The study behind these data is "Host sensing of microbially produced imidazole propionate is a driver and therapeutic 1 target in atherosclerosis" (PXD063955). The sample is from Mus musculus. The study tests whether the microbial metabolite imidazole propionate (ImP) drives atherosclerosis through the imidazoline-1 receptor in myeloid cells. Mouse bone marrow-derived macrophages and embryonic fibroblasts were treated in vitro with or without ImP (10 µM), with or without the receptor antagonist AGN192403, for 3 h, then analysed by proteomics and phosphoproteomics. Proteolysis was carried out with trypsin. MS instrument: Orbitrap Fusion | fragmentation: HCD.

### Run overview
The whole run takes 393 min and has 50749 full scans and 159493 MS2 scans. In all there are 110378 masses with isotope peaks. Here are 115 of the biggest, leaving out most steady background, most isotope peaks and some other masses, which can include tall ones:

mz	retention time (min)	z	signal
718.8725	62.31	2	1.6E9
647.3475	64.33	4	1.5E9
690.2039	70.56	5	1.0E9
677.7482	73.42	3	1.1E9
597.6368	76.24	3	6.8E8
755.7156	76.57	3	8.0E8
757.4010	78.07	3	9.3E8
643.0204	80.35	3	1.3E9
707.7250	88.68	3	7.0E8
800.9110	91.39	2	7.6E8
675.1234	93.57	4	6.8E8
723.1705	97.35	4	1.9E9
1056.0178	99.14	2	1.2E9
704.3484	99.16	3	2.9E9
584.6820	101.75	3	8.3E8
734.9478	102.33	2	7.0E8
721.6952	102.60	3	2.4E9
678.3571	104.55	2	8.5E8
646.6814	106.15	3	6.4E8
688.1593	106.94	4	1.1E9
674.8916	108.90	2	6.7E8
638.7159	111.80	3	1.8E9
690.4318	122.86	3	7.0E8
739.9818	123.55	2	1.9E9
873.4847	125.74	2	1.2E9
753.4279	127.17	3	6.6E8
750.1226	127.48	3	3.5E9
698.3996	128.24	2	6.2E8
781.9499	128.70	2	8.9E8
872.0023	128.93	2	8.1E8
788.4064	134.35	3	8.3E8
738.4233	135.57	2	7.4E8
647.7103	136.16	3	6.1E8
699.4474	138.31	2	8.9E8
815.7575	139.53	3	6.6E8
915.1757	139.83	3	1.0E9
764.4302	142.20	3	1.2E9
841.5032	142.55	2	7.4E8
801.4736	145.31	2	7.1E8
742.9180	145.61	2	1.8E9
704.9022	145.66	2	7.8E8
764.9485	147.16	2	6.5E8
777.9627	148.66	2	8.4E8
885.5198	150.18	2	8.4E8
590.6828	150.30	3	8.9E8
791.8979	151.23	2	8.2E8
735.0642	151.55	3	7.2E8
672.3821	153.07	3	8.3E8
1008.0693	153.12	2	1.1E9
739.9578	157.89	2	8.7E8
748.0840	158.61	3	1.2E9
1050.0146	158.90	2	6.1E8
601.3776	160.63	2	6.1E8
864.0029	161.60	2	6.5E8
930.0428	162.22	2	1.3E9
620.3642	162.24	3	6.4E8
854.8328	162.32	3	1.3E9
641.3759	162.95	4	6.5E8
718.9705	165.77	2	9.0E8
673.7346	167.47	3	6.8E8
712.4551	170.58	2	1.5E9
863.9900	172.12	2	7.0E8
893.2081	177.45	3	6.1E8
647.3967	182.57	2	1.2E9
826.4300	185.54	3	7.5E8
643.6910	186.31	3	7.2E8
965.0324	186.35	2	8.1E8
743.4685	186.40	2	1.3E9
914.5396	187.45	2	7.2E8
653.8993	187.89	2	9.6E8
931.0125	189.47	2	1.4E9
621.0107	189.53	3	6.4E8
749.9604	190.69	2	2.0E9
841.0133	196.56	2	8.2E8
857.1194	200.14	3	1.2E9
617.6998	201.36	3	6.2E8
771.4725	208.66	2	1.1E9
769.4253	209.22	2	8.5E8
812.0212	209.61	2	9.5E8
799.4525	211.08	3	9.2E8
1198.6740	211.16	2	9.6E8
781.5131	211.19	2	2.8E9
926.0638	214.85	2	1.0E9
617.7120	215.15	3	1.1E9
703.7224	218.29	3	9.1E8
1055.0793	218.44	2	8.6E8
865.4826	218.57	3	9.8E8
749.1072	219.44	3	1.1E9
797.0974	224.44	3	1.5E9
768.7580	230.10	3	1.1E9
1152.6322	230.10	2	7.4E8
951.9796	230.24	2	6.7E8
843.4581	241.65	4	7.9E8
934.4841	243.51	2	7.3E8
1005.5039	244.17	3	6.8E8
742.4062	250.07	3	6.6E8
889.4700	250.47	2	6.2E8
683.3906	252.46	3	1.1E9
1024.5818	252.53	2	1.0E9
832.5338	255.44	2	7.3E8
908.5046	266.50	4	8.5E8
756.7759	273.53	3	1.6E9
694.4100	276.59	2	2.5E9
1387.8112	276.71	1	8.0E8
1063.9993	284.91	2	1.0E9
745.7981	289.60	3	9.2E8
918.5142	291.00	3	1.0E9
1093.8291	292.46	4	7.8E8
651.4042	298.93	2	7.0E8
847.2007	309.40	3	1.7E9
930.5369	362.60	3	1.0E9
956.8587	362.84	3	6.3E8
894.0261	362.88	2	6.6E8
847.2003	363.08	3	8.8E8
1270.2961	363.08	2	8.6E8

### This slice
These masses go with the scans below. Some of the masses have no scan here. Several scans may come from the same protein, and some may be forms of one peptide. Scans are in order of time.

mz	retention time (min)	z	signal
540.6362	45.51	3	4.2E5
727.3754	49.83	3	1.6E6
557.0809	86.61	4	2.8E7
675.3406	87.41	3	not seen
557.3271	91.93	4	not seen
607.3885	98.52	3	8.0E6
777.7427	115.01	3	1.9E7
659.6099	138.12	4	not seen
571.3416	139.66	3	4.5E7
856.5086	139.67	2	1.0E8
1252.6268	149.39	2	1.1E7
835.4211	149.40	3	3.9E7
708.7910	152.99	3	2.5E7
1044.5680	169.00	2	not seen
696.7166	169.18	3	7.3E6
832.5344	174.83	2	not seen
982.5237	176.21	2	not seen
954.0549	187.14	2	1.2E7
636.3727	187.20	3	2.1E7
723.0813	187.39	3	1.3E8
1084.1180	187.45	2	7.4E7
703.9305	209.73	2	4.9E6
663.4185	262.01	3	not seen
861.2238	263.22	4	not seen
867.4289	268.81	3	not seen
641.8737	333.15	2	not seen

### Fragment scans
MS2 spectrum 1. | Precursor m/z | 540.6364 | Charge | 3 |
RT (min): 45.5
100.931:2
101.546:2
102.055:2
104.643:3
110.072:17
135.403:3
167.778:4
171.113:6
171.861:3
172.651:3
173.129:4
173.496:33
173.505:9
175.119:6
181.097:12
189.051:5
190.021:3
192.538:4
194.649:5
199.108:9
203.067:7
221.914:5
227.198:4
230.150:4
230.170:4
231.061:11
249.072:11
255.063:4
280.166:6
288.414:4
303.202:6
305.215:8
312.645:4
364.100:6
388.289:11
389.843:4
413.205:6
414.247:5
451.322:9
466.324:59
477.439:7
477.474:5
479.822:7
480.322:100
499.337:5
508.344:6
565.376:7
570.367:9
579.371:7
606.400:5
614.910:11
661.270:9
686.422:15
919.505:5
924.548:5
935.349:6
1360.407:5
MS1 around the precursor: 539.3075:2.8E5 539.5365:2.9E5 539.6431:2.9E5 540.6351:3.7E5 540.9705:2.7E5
Best match: RGVTIK[TMTpro]PTVDDD - likely, 75%
Annotated peaks: 231.06 y2-H2O | 249.07 y2 | 305.22 cleaved tag | 364.10 y3 | 413.21 int. PTVD | 414.25 b4 | 480.32 b6 2+ | 570.37 b8-H2O 2+ | 579.37 b8 2+ | 661.27 y6 | 686.42 b10 2+

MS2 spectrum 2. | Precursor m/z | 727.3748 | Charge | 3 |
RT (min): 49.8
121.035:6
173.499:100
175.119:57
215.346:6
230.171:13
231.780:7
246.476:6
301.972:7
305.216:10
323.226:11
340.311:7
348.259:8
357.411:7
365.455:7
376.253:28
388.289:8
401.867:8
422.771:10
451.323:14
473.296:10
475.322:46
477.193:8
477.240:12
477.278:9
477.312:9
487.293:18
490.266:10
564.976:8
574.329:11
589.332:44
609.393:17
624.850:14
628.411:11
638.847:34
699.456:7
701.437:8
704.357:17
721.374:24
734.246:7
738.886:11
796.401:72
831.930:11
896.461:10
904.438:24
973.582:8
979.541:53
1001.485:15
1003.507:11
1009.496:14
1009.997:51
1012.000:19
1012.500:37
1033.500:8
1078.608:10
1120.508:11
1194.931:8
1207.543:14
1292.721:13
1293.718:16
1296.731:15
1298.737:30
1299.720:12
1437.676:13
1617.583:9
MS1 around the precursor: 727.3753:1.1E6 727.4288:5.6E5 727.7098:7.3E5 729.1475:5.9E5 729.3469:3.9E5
Best match: [TMTpro]-RLAAQESSEAEDVTVDR - near certain, 99%
Annotated peaks: 175.12 y1 | 305.22 cleaved tag | 323.23 b3 2+ | 422.77 b5 2+ | 487.29 b6 2+ | 490.27 y4 | 574.33 b8 2+ | 589.33 y5 | 628.41 b3-NH3 | 638.85 b9 2+ | 699.46 b4-NH3 | 704.36 y6 | 721.37 parent-H2O 3+ | 738.89 b11 2+ | 796.40 b12 2+ | 896.46 b14 2+ | 904.44 y8 | 973.58 b6 | 1003.51 b16 2+ | 1120.51 y10 | 1207.54 y11

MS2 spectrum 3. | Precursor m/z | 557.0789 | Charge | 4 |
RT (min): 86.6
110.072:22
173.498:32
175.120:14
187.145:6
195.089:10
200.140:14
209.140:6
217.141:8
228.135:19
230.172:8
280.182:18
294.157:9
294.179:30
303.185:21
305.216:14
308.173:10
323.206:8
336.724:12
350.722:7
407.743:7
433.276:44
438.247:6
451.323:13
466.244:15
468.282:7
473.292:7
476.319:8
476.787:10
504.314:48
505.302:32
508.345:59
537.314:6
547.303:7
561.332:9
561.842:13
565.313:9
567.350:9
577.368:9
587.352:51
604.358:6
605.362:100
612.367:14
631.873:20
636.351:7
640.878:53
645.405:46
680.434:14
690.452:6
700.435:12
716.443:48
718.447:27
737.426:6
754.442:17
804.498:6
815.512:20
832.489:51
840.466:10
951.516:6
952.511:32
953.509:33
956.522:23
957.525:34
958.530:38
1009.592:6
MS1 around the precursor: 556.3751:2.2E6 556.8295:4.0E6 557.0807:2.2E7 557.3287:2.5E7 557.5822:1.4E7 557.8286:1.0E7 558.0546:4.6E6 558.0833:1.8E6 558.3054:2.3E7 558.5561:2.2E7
Best match: [TMTpro]-QATINIGTIGHVAHGK[TMTpro] - near certain, 99%
Annotated peaks: 110.07 immonium H | 195.09 int. GH | 200.14 int. IN-CO | 228.14 int. IN | 294.16 int. GHV | 305.22 cleaved tag | 308.17 int. IGH | 323.21 y3 2+ | 433.28 b1 | 451.32 y1 | 476.32 a2 | 476.79 y6 2+ | 504.31 b2 | 505.30 y7 2+ | 508.35 y2 | 561.84 y8 2+ | 577.37 a3 | 587.35 b3-H2O | 605.36 b3 | 612.37 y9 2+ | 631.87 y10-H2O 2+ | 640.88 y10 2+ | 645.41 y3 | 690.45 a4 | 700.44 b4-H2O | 716.44 y4 | 718.45 b4 | 754.44 y12 2+ | 804.50 a5 | 815.51 y5 | 832.49 b5 | 1009.59 y7

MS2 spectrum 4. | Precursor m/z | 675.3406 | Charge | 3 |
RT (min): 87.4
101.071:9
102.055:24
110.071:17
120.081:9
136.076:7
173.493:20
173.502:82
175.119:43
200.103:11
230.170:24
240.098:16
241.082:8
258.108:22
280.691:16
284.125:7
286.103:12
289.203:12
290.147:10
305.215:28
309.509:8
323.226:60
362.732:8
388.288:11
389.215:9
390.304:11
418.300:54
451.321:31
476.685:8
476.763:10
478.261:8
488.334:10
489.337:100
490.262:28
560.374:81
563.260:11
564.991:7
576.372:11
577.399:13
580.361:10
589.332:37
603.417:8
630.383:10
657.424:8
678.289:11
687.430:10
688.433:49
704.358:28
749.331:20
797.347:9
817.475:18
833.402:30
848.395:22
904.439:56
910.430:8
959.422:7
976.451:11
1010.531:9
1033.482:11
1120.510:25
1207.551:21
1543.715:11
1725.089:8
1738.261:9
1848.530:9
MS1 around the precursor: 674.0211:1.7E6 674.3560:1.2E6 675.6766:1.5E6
Against scan 2, the neutral mass is about 156.10 Da lighter. Shared peaks include that scan's y1, y4, y5, y6, y8, y10 and y11. Moved by the same mass: that scan's b6 to 817.48 (b5 here).
Best match: [TMTpro]-LAAQESSEAEDVTVDR - near certain, 99%
Annotated peaks: 101.07 immonium Q | 102.06 immonium E | 175.12 y1 | 200.10 int. AQ | 240.10 int. QE-H2O | 258.11 int. QE | 290.15 y2 | 305.22 cleaved tag | 389.22 y3 | 390.30 a1 | 418.30 b1 | 489.34 b2 | 490.26 y4 | 560.37 b3 | 589.33 y5 | 688.43 b4 | 704.36 y6 | 817.48 b5 | 833.40 y7 | 904.44 y8 | 1033.48 y9 | 1120.51 y10 | 1207.55 y11

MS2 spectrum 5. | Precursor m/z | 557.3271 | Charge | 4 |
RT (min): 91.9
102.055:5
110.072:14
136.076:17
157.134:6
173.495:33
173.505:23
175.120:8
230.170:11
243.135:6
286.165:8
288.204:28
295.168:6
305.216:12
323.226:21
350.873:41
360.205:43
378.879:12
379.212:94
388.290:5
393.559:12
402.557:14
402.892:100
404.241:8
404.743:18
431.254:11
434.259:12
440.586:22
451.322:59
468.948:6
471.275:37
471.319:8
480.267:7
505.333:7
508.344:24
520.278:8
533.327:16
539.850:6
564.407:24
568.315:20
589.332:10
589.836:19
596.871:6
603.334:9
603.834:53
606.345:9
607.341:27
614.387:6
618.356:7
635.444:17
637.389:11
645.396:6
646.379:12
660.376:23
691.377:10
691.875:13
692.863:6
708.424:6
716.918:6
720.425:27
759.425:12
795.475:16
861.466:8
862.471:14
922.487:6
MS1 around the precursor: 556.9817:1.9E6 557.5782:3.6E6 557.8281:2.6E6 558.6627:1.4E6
Best match: [TMTpro]-Q[Deamidated]ATINIGTIGHVAHGK[TMTpro] - long shot, 30%
Annotated peaks: 110.07 immonium H | 305.22 cleaved tag | 431.25 y14 4+ | 434.26 b1 | 451.32 y1 | 508.34 y2 | 606.35 b3

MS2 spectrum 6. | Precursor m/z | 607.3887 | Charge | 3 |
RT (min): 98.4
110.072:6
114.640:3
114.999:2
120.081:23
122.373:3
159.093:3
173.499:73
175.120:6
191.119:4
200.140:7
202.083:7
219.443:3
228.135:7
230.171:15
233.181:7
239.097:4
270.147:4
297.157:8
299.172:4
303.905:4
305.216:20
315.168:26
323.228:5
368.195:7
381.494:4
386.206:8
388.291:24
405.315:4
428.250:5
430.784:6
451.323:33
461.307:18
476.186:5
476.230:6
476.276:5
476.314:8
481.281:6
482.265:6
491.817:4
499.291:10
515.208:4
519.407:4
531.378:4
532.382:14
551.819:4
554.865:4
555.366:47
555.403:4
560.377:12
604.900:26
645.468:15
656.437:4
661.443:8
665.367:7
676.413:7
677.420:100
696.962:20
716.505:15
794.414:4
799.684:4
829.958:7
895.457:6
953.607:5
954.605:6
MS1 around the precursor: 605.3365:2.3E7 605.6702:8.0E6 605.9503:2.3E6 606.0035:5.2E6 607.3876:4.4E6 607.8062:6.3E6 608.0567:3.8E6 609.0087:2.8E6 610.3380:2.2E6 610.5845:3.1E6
Best match: LSNLALVK[TMTpro]PEK[TMTpro] - near certain, 99%
Annotated peaks: 200.14 int. NL-CO | 202.08 int. SN | 228.14 int. NL | 297.16 b3-H2O | 299.17 int. NLA | 305.22 cleaved tag | 315.17 b3 | 386.21 int. SNLA | 428.25 b4 | 451.32 y1 | 481.28 b5-H2O | 482.27 b5-NH3 | 499.29 b5 | 532.38 int. VK[TMTpro] | 555.37 y4 2+ | 604.90 y5 2+ | 645.47 int. LVK[TMTpro] | 661.44 y6 2+ | 677.42 y3 | 696.96 y7 2+ | 716.51 int. ALVK[TMTpro]

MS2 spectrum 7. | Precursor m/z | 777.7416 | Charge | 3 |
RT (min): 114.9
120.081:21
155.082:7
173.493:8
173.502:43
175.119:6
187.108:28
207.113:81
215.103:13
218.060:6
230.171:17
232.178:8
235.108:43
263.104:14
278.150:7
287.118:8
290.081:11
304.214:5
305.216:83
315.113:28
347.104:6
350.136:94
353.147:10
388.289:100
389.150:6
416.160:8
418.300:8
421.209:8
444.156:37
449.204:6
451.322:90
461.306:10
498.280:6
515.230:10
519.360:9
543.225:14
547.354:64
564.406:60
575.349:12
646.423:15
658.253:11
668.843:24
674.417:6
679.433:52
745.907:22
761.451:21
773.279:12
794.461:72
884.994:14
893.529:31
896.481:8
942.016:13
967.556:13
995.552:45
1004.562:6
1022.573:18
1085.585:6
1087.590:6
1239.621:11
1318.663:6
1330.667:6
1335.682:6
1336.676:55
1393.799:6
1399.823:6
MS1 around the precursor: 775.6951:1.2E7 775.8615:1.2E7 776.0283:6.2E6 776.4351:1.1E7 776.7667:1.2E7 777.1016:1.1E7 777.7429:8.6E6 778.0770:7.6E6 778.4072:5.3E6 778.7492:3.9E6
Best match: SFDVNK[TMTpro]PGC[Carbamidomethyl]EVDDLK[TMTpro] - near certain, 99%
Annotated peaks: 120.08 immonium F | 155.08 int. PG | 187.11 int. DV-CO | 207.11 a2 | 215.10 int. DV | 218.06 int. GC[Carbamidomethyl] | 235.11 b2 | 263.10 int. FD | 290.08 int. C[Carbamidomethyl]E | 305.22 cleaved tag | 315.11 int. PGC[Carbamidomethyl] | 347.10 int. GC[Carbamidomethyl]E | 350.14 b3 | 389.15 int. C[Carbamidomethyl]EV | 421.21 a4 | 444.16 int. PGC[Carbamidomethyl]E | 449.20 b4 | 451.32 y1 | 498.28 b6 2+ | 519.36 int. NK[TMTpro]-CO | 543.23 int. PGC[Carbamidomethyl]EV | 547.35 int. NK[TMTpro] | 564.41 y2 | 646.42 int. VNK[TMTpro] | 658.25 int. PGC[Carbamidomethyl]EVD | 668.84 y9 2+ | 679.43 y3 | 761.45 int. DVNK[TMTpro] | 794.46 y4 | 884.99 y10 2+ | 893.53 y5 | 942.02 y11 2+ | 967.56 a6 | 995.55 b6 | 1004.56 y6-H2O | 1022.57 y6 | 1239.62 y8 | 1318.66 y9-H2O | 1336.68 y9

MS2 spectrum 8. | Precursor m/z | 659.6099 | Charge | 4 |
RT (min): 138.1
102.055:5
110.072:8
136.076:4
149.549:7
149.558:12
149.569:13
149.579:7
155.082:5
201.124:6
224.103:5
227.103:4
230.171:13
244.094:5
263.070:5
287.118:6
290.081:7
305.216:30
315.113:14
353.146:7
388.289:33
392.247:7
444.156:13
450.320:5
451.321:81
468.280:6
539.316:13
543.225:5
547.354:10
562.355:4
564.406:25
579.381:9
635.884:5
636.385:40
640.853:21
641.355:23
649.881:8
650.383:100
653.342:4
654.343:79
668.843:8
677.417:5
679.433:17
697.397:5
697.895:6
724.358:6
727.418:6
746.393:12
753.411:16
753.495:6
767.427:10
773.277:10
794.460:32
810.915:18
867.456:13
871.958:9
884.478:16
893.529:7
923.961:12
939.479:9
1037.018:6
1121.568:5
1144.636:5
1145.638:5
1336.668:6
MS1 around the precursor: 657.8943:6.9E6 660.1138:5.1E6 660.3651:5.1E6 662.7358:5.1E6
Compared with scan 7, this peptide measures about 304.21 Da heavier. Recurring here: scan 7's y1, y2, y3, y4, y5, y9 and y9 2+. Moved by the same mass, divided by the ion's charge: that scan's b2 to 539.32, b3 to 654.34, b4 to 753.41, b6 2+ to 650.38.
Best match: [TMTpro]-SFDVNK[TMTpro]PGC[Carbamidomethyl]EVDDLK[TMTpro] - near certain, 99%
Annotated peaks: 102.06 immonium E | 155.08 int. PG | 290.08 int. C[Carbamidomethyl]E | 305.22 cleaved tag | 315.11 int. PGC[Carbamidomethyl] | 392.25 b1 | 444.16 int. PGC[Carbamidomethyl]E | 451.32 y1 | 539.32 b2 | 543.23 int. PGC[Carbamidomethyl]EV | 547.35 int. NK[TMTpro] | 564.41 y2 | 650.38 b6 2+ | 654.34 b3 | 668.84 y9 2+ | 679.43 y3 | 727.42 b8 2+ | 753.41 b4 | 794.46 y4 | 867.46 b5 | 871.96 b10 2+ | 893.53 y5 | 1336.67 y9

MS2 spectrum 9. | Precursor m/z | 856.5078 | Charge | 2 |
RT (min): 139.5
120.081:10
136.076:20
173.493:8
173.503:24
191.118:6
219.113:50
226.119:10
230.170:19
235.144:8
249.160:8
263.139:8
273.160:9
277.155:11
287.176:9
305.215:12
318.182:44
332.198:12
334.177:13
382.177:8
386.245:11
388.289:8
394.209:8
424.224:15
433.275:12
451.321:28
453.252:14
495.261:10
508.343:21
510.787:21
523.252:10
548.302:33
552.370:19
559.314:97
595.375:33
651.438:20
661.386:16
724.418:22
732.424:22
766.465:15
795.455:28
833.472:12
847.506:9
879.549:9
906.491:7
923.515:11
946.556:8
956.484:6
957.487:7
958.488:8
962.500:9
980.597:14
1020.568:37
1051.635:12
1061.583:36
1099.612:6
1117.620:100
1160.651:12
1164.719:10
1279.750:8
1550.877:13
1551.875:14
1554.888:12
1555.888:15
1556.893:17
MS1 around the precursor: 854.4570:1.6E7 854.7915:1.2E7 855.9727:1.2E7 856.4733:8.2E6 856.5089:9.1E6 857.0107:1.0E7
Best match: [TMTpro]-QDLATLDVTK[TMTpro] - near certain, 99%
Annotated peaks: 305.22 cleaved tag | 433.28 b1 | 451.32 y1 | 548.30 b2 | 552.37 y2 | 651.44 y3 | 661.39 b3 | 732.42 b4 | 766.47 y4 | 833.47 b5 | 847.51 parent-H2O 2+ | 879.55 y5 | 946.56 b6 | 980.60 y6 | 1051.64 y7 | 1061.58 b7 | 1160.65 b8 | 1164.72 y8 | 1279.75 y9

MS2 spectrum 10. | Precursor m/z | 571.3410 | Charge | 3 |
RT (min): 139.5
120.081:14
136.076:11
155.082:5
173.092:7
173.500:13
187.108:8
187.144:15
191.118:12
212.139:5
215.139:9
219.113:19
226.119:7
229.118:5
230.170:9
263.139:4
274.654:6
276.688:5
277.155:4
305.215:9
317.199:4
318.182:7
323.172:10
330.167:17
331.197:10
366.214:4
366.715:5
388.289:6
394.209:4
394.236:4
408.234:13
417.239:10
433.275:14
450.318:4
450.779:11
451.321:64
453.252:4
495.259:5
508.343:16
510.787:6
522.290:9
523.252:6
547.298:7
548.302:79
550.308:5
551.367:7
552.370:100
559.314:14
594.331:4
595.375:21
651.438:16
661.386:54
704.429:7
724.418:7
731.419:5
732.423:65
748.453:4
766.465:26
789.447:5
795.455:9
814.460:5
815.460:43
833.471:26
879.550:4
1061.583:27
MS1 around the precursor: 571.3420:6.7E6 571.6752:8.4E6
The same neutral mass as scan 9, in a different charge state and at about the same time. Recurring here: that scan's b4, b5, b7, y1, y2, y3, y4 and y5.
Best match: [TMTpro]-QDLATLDVTK[TMTpro] - near certain, 99%
Annotated peaks: 155.08 int. AT-H2O | 173.09 int. AT | 187.14 int. TL-CO | 215.14 int. TL | 229.12 int. DL | 276.69 y2 2+ | 305.22 cleaved tag | 330.17 int. TLD | 433.28 b1 | 451.32 y1 | 548.30 b2 | 552.37 y2 | 651.44 y3 | 661.39 b3 | 704.43 a4 | 732.42 b4 | 748.45 y4-H2O | 766.47 y4 | 815.46 b5-H2O | 833.47 b5 | 879.55 y5 | 1061.58 b7

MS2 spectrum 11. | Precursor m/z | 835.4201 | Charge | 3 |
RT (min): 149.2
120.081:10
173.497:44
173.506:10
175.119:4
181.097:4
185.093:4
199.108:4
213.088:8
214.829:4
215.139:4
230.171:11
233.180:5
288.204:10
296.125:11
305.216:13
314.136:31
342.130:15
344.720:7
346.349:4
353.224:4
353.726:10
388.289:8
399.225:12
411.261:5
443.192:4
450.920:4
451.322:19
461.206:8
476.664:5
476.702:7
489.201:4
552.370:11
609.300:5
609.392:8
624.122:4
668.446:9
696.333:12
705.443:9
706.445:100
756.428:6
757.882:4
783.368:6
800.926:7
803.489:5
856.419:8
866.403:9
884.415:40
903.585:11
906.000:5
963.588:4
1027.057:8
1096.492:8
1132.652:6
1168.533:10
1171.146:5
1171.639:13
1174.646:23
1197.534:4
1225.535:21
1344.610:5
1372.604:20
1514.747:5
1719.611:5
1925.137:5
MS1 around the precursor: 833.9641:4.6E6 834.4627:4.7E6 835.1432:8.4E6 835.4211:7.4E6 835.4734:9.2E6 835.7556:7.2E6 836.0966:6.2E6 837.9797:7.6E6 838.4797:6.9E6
Best match: [TMTpro]-SC[Carbamidomethyl]GSSTPDEFPTDIPGTK[TMTpro] - near certain, 99%
Annotated peaks: 120.08 immonium F | 181.10 int. TP-H2O | 185.09 int. PD-CO | 199.11 int. TP | 213.09 int. PD | 296.13 int. TPD-H2O | 305.22 cleaved tag | 314.14 int. TPD | 342.13 int. PDE | 344.72 y4-H2O 2+ | 353.73 y4 2+ | 451.32 y1 | 461.21 int. FPTD | 489.20 int. PDEF | 552.37 y2 | 609.30 b3 | 609.39 y3 | 696.33 b4 | 706.45 y4 | 783.37 b5 | 856.42 a6 | 866.40 b6-H2O | 884.42 b6 | 1096.49 b8 | 1132.65 y8 | 1197.53 a9 | 1225.54 b9 | 1344.61 a10 | 1372.60 b10

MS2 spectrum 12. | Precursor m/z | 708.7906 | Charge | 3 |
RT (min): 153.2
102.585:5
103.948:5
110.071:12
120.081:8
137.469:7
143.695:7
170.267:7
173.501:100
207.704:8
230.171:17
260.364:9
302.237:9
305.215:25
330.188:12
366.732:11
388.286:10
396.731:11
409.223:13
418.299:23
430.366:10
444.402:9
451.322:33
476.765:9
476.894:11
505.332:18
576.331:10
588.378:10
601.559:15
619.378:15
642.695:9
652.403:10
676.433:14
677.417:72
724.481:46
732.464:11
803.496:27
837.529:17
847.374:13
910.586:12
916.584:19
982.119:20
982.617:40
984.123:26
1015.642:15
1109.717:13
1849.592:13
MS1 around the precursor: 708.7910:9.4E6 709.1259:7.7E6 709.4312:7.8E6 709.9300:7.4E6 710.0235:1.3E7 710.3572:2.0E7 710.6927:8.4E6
Relative to scan 6, this peptide measures about 304.21 Da heavier. Recurring here: that scan's y1 and y3. Moved by the same mass: scan 6's b3 to 619.38, b4 to 732.46, b5 to 803.50.
Best match: [TMTpro]-LSNLALVK[TMTpro]PEK[TMTpro] - near certain, 99%
Annotated peaks: 305.22 cleaved tag | 418.30 b1 | 451.32 y1 | 505.33 b2 | 619.38 b3 | 677.42 y3 | 724.48 b8 2+ | 732.46 b4 | 803.50 b5 | 837.53 b10 2+ | 916.58 b6 | 1015.64 b7 | 1109.72 y4

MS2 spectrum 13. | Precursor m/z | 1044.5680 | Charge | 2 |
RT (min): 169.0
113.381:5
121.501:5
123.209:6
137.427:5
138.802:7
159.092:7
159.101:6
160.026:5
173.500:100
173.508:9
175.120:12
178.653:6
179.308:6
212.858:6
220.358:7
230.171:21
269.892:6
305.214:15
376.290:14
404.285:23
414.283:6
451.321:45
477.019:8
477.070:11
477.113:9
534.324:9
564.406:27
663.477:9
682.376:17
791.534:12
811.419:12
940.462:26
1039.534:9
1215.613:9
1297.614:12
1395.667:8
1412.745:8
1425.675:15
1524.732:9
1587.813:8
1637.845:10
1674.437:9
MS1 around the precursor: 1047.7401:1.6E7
Best match: [TMTpro]-VYDEEVEEQVLK[TMTpro] - near certain, 99%
Annotated peaks: 305.21 cleaved tag | 376.29 a1 | 404.29 b1 | 451.32 y1 | 564.41 y2 | 663.48 y3 | 682.38 b3 | 791.53 y4 | 811.42 b4 | 940.46 b5 | 1039.53 b6 | 1297.61 b8 | 1425.68 b9 | 1524.73 b10

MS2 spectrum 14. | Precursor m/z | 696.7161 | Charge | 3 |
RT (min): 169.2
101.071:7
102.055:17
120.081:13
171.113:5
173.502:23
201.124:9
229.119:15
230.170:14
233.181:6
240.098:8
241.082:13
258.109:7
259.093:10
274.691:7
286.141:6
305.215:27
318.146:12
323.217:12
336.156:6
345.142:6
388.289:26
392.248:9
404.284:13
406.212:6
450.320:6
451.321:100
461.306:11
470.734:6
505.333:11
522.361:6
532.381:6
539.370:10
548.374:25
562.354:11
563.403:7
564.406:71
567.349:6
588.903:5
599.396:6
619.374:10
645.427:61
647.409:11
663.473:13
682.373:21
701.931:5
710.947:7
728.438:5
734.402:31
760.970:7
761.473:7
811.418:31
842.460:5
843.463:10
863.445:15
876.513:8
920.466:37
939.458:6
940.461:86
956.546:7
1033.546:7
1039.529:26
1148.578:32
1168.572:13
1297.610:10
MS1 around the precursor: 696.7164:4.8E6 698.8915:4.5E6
Same neutral mass as scan 13, in a different charge state and at about the same time. Recurring here: that scan's b3, b4, b5, b6, b8, y1, y2 and y3.
Best match: [TMTpro]-VYDEEVEEQVLK[TMTpro] - near certain, 99%
Annotated peaks: 101.07 immonium Q | 102.06 immonium E | 305.22 cleaved tag | 404.28 b1 | 451.32 y1 | 564.41 y2 | 567.35 b2 | 663.47 y3 | 682.37 b3 | 811.42 b4 | 940.46 b5 | 1039.53 b6 | 1168.57 b7 | 1297.61 b8

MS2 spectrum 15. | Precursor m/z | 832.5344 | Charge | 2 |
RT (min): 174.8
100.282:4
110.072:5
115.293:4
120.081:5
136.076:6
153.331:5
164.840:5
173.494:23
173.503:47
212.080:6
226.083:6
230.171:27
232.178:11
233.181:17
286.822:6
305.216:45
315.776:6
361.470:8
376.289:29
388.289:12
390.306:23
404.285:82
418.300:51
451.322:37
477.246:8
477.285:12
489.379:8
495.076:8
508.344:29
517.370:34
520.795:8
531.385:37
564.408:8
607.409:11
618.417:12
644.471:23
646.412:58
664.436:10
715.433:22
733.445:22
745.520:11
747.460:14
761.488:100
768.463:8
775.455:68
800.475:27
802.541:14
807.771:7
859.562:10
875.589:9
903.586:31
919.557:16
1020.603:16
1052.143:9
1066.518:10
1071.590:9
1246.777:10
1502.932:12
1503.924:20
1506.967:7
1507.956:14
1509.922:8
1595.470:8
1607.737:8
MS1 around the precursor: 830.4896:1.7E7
Best match: [TMTpro]-ILLTGTPGVGK[TMTpro] - near certain, 99%
Annotated peaks: 305.22 cleaved tag | 390.31 a1 | 418.30 b1 | 451.32 y1 | 508.34 y2 | 531.39 b2 | 607.41 y3 | 644.47 b3 | 664.44 y4 | 745.52 b4 | 761.49 y5 | 802.54 b5 | 875.59 a6 | 903.59 b6 | 919.56 y7 | 1020.60 y8 | 1246.78 y10

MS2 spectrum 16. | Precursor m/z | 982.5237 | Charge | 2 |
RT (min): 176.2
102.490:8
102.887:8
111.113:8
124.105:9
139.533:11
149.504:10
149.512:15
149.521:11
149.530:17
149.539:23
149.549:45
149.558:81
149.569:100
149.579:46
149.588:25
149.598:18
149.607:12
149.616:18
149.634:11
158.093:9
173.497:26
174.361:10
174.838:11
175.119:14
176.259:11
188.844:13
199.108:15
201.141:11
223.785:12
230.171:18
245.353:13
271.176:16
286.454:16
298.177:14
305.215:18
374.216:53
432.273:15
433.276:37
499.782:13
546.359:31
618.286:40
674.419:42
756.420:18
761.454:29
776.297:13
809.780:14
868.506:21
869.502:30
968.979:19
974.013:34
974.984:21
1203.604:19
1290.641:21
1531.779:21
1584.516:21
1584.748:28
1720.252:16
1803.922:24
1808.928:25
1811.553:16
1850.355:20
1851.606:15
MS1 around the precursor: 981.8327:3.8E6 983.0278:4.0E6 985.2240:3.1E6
Best match: [TMTpro]-QLQSPFILDEDQAR - near certain, 99%
Annotated peaks: 158.09 y1-NH3 | 175.12 y1 | 305.22 cleaved tag | 374.22 y3 | 433.28 b1 | 546.36 b2 | 618.29 y5 | 674.42 b3 | 761.45 b4 | 974.01 parent-NH3 2+ | 1203.60 y10 | 1290.64 y11 | 1531.78 y13

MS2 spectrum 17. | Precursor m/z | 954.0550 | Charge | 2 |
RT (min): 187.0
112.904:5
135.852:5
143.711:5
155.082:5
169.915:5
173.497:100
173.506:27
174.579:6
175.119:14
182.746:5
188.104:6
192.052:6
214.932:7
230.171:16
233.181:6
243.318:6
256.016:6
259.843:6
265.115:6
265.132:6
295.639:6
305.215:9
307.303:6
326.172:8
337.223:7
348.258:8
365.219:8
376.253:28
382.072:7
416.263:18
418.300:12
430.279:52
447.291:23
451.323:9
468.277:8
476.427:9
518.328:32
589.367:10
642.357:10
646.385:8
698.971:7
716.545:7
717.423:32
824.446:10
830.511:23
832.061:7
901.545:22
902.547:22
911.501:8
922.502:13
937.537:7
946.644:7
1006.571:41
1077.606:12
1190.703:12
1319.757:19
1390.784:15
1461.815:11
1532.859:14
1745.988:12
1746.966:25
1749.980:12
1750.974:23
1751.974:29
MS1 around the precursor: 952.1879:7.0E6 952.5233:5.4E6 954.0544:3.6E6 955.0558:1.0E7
Best match: [TMTpro]-AAAAGALAPGPLPDLAAR - near certain, 99%
Annotated peaks: 175.12 y1 | 305.22 cleaved tag | 326.17 int. LPD | 348.26 a1 | 365.22 int. PGPL | 376.25 b1 | 430.28 y4 | 447.29 b2 | 518.33 b3 | 589.37 b4 | 642.36 y6 | 646.39 b5 | 717.42 b6 | 830.51 b7 | 901.55 b8 | 902.55 b8 iso1 | 1006.57 y10 | 1077.61 y11 | 1190.70 y12

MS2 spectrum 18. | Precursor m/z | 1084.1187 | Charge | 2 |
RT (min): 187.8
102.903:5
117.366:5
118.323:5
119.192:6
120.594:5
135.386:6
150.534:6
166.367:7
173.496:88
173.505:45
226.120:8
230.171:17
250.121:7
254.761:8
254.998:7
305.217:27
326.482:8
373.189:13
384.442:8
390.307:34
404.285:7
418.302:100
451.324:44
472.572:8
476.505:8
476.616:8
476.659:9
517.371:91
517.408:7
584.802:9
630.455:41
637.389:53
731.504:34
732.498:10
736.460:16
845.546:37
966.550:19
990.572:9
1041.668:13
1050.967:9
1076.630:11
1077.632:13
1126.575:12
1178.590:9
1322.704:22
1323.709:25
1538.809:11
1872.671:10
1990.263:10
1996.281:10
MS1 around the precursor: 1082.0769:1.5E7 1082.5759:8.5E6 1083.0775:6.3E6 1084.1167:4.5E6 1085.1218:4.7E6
Best match: [TMTpro]-IVLTNPVC[Carbamidomethyl]TEVGEK[TMTpro] - near certain, 99%
Annotated peaks: 305.22 cleaved tag | 390.31 a1 | 418.30 b1 | 451.32 y1 | 517.37 b2 | 630.46 b3 | 637.39 y3 | 731.50 b4 | 736.46 y4 | 845.55 b5 | 966.55 y6 | 1041.67 b7 | 1126.58 y7 | 1322.70 y9 | 1323.71 y9 iso1

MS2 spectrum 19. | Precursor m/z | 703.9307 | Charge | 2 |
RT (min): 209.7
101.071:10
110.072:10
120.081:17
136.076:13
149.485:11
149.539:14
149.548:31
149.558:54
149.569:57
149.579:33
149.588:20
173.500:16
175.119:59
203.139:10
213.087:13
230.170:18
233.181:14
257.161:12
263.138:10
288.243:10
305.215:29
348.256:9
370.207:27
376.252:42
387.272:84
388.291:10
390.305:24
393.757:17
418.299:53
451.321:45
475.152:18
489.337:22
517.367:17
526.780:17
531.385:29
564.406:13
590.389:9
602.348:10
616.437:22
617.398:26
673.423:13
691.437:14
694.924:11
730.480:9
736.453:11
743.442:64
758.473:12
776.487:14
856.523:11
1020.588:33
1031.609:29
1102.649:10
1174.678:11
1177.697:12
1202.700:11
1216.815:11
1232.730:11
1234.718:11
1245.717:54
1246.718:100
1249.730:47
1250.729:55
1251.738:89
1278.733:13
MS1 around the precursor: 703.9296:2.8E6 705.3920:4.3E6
Best match: [TMTpro]-ALTTITDLVR - near certain, 98%
Annotated peaks: 175.12 y1 | 257.16 y2-NH3 | 305.22 cleaved tag | 348.26 a1 | 376.25 b1 | 387.27 y3 | 489.34 b2 | 590.39 b3 | 673.42 b4-H2O | 691.44 b4 | 694.92 parent-H2O 2+ | 1020.59 b7 | 1031.61 y9 | 1232.73 b9

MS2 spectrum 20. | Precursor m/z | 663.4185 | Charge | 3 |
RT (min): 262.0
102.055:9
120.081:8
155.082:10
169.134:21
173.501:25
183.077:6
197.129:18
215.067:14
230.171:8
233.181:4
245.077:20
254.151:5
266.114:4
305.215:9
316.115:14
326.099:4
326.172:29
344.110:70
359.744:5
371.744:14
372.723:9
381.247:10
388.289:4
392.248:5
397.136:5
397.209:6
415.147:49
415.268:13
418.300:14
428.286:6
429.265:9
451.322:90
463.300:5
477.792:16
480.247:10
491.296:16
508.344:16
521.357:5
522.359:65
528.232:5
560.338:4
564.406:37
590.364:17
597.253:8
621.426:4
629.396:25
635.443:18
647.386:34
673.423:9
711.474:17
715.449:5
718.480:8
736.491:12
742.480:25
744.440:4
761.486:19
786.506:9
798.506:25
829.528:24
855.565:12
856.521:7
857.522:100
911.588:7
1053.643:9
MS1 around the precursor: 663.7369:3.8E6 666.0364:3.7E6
Relative to scan 15, this peptide measures about 324.18 Da heavier. Recurring here: scan 15's b1, y1, y2 and y5. Shifted by that mass: that scan's b2 to 855.57 (b5 here).
Best match: [TMTpro]-LPNILLTGTPGVGK[TMTpro] - near certain, 99%
Annotated peaks: 305.22 cleaved tag | 381.25 y5 2+ | 418.30 b1 | 451.32 y1 | 508.34 y2 | 629.40 b3 | 742.48 b4 | 761.49 y5 | 855.57 b5
Another precursor seems to contribute: [TMTpro]-WVGPLPVEATLAK[TMTpro] (3+), giving 522.36 y2 | 590.36 b2 | 635.44 y3 | 647.39 b3 | 736.49 y4 | 744.44 b4 | 857.52 b5 | 1053.64 b7

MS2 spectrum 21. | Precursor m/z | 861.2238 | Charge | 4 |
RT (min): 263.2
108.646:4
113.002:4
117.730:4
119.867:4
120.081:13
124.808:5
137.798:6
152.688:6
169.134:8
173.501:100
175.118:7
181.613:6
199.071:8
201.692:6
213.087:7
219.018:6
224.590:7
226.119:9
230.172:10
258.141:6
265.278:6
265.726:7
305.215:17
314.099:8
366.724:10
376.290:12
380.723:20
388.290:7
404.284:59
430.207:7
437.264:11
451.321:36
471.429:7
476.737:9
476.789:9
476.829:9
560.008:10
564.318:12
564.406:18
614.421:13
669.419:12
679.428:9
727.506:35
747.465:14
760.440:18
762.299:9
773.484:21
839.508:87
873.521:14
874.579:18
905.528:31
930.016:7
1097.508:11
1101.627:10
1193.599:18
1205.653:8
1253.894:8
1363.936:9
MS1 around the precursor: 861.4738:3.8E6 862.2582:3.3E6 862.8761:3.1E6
Best match: [TMTpro]-VPLLFSDEEDSEVPSGVK[TMTpro]PEDLK[TMTpro] - near certain, 99%
Annotated peaks: 120.08 immonium F | 305.22 cleaved tag | 376.29 a1 | 404.28 b1 | 451.32 y1 | 560.01 y10 3+ | 564.41 y2 | 614.42 b3 | 669.42 y6 2+ | 679.43 y3 | 727.51 b4 | 747.47 y8 2+ | 773.48 int. PSGVK[TMTpro] | 839.51 y10 2+ | 874.58 b5 | 905.53 y5
Another precursor seems to contribute: [TMTpro]-VC[Carbamidomethyl]PVLIDLTAPDSNDDVK[TMTpro] (3+), giving 564.32 b2 | 760.44 b4 | 873.52 b5 | 1101.63 b7 | 1193.60 y8

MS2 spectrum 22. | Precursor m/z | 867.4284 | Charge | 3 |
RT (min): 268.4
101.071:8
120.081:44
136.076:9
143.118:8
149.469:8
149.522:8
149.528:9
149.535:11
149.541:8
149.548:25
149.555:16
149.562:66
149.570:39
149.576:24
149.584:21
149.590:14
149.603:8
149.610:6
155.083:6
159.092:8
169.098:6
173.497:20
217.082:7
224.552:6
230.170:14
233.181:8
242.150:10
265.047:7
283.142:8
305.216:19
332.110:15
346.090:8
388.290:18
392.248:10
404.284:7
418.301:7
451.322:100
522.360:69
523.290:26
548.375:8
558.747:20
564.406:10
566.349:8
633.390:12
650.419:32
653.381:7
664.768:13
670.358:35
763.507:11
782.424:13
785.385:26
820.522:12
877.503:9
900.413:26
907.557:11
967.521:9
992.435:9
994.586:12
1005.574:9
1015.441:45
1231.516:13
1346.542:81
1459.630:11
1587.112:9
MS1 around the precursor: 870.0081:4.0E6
Best match: [TMTpro]-SMFDDDTDDIFSSGLQAK[TMTpro] - near certain, 99%
Annotated peaks: 101.07 immonium Q | 120.08 immonium F | 217.08 int. DT | 242.15 int. LQ | 305.22 cleaved tag | 332.11 int. DDT | 346.09 int. DDD | 392.25 b1 | 451.32 y1 | 522.36 y2 | 523.29 b2 | 633.39 y3-NH3 | 650.42 y3 | 670.36 b3 | 763.51 y4 | 785.39 b4 | 820.52 y5 | 900.41 b5 | 907.56 y6 | 994.59 y7 | 1015.44 b6 | 1231.52 b8 | 1346.54 b9 | 1459.63 b10

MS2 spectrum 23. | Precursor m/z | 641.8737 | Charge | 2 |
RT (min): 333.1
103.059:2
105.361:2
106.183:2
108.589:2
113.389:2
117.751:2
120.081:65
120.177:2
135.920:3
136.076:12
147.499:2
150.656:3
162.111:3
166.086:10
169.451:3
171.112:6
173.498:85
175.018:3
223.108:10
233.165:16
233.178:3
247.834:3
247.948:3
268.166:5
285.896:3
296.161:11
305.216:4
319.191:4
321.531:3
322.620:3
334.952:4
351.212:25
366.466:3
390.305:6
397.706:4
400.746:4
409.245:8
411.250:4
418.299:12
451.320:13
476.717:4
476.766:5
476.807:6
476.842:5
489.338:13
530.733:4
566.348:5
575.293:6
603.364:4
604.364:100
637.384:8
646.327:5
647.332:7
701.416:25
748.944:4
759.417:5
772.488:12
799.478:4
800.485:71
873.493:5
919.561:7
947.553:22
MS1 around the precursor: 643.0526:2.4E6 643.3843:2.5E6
Best match: [TMTpro]-LADPVFIGF - near certain, 99%
Annotated peaks: 120.08 immonium F | 166.09 y1 | 171.11 int. IG | 223.11 y2 | 305.22 cleaved tag | 390.31 a1 | 418.30 b1 | 489.34 b2 | 604.36 b3 | 701.42 b4 | 772.49 a5 | 800.49 b5 | 919.56 a6 | 947.55 b6

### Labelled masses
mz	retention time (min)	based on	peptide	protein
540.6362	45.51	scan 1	RGVTIK[TMTpro]PTVDDD (uncertain)	Eif2s3x, if the peptide is right
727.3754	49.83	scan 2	[TMTpro]-RLAAQESSEAEDVTVDR	Washc2
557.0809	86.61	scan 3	[TMTpro]-QATINIGTIGHVAHGK[TMTpro]	Eif2s3x (or a close relative)
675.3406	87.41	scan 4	[TMTpro]-LAAQESSEAEDVTVDR	Washc2
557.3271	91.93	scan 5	[TMTpro]-Q[Deamidated]ATINIGTIGHVAHGK[TMTpro] (only a guess)	Eif2s3x (or a close relative), if the peptide is right
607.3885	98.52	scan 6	LSNLALVK[TMTpro]PEK[TMTpro]	Pdcd5
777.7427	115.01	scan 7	SFDVNK[TMTpro]PGC[Carbamidomethyl]EVDDLK[TMTpro]	Eif2s3x (or a close relative)
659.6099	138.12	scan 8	[TMTpro]-SFDVNK[TMTpro]PGC[Carbamidomethyl]EVDDLK[TMTpro]	Eif2s3x (or a close relative)
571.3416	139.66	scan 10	[TMTpro]-QDLATLDVTK[TMTpro]	Eif2s3x (or a close relative)
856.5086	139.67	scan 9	[TMTpro]-QDLATLDVTK[TMTpro]	Eif2s3x (or a close relative)
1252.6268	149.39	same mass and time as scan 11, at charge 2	[TMTpro]-SC[Carbamidomethyl]GSSTPDEFPTDIPGTK[TMTpro]	Eif2s3x
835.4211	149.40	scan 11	[TMTpro]-SC[Carbamidomethyl]GSSTPDEFPTDIPGTK[TMTpro]	Eif2s3x
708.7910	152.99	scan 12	[TMTpro]-LSNLALVK[TMTpro]PEK[TMTpro]	Pdcd5
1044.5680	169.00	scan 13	[TMTpro]-VYDEEVEEQVLK[TMTpro]	Washc2
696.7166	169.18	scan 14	[TMTpro]-VYDEEVEEQVLK[TMTpro]	Washc2
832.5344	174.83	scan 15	[TMTpro]-ILLTGTPGVGK[TMTpro]	Ak6
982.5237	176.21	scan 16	[TMTpro]-QLQSPFILDEDQAR	Uap1l1
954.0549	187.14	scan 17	[TMTpro]-AAAAGALAPGPLPDLAAR	Uap1l1
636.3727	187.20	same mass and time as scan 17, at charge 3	[TMTpro]-AAAAGALAPGPLPDLAAR	Uap1l1
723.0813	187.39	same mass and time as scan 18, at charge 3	[TMTpro]-IVLTNPVC[Carbamidomethyl]TEVGEK[TMTpro]	Eif2s3x (or a close relative)
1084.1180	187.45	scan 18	[TMTpro]-IVLTNPVC[Carbamidomethyl]TEVGEK[TMTpro]	Eif2s3x (or a close relative)
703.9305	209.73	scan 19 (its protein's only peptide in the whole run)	[TMTpro]-ALTTITDLVR	Smpd1 (rests on one peptide)
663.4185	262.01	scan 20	[TMTpro]-LPNILLTGTPGVGK[TMTpro]	Ak6
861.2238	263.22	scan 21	[TMTpro]-VPLLFSDEEDSEVPSGVK[TMTpro]PEDLK[TMTpro]	Washc2
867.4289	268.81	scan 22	[TMTpro]-SMFDDDTDDIFSSGLQAK[TMTpro]	Washc2
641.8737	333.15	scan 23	[TMTpro]-LADPVFIGF	Uap1l1

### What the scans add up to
- Scans 2, 4, 13, 14, 21 and 22: 5 peptides of WASH complex subunit 2 (Washc2, Q6PGL7). These scans cover residues 98-109, 718-740, 1042-1058 and 1282-1299 of its 1334 residues.
- Scans 3, 7, 8, 9, 10, 11 and 18: 5 peptides of Eukaryotic translation initiation factor 2 subunit 3, X-linked (Eif2s3x, Q9Z0N1). These scans cover residues 18-27, 39-54, 104-121, 261-275 and 427-440 of its 472 residues. 4 of the peptides could also come from a close relative. Scans 1 and 5 may belong here too.
- Scans 15 and 20: 2 peptides of Adenylate kinase isoenzyme 6 (Ak6, Q8VCP8). These scans cover residues 3-16 of its 172 residues.
- Scans 16, 17 and 23: 3 peptides of UDP-N-acetylhexosamine pyrophosphorylase-like protein 1 (Uap1l1, Q3TW96). These scans cover residues 53-70, 262-270 and 487-500 of its 507 residues.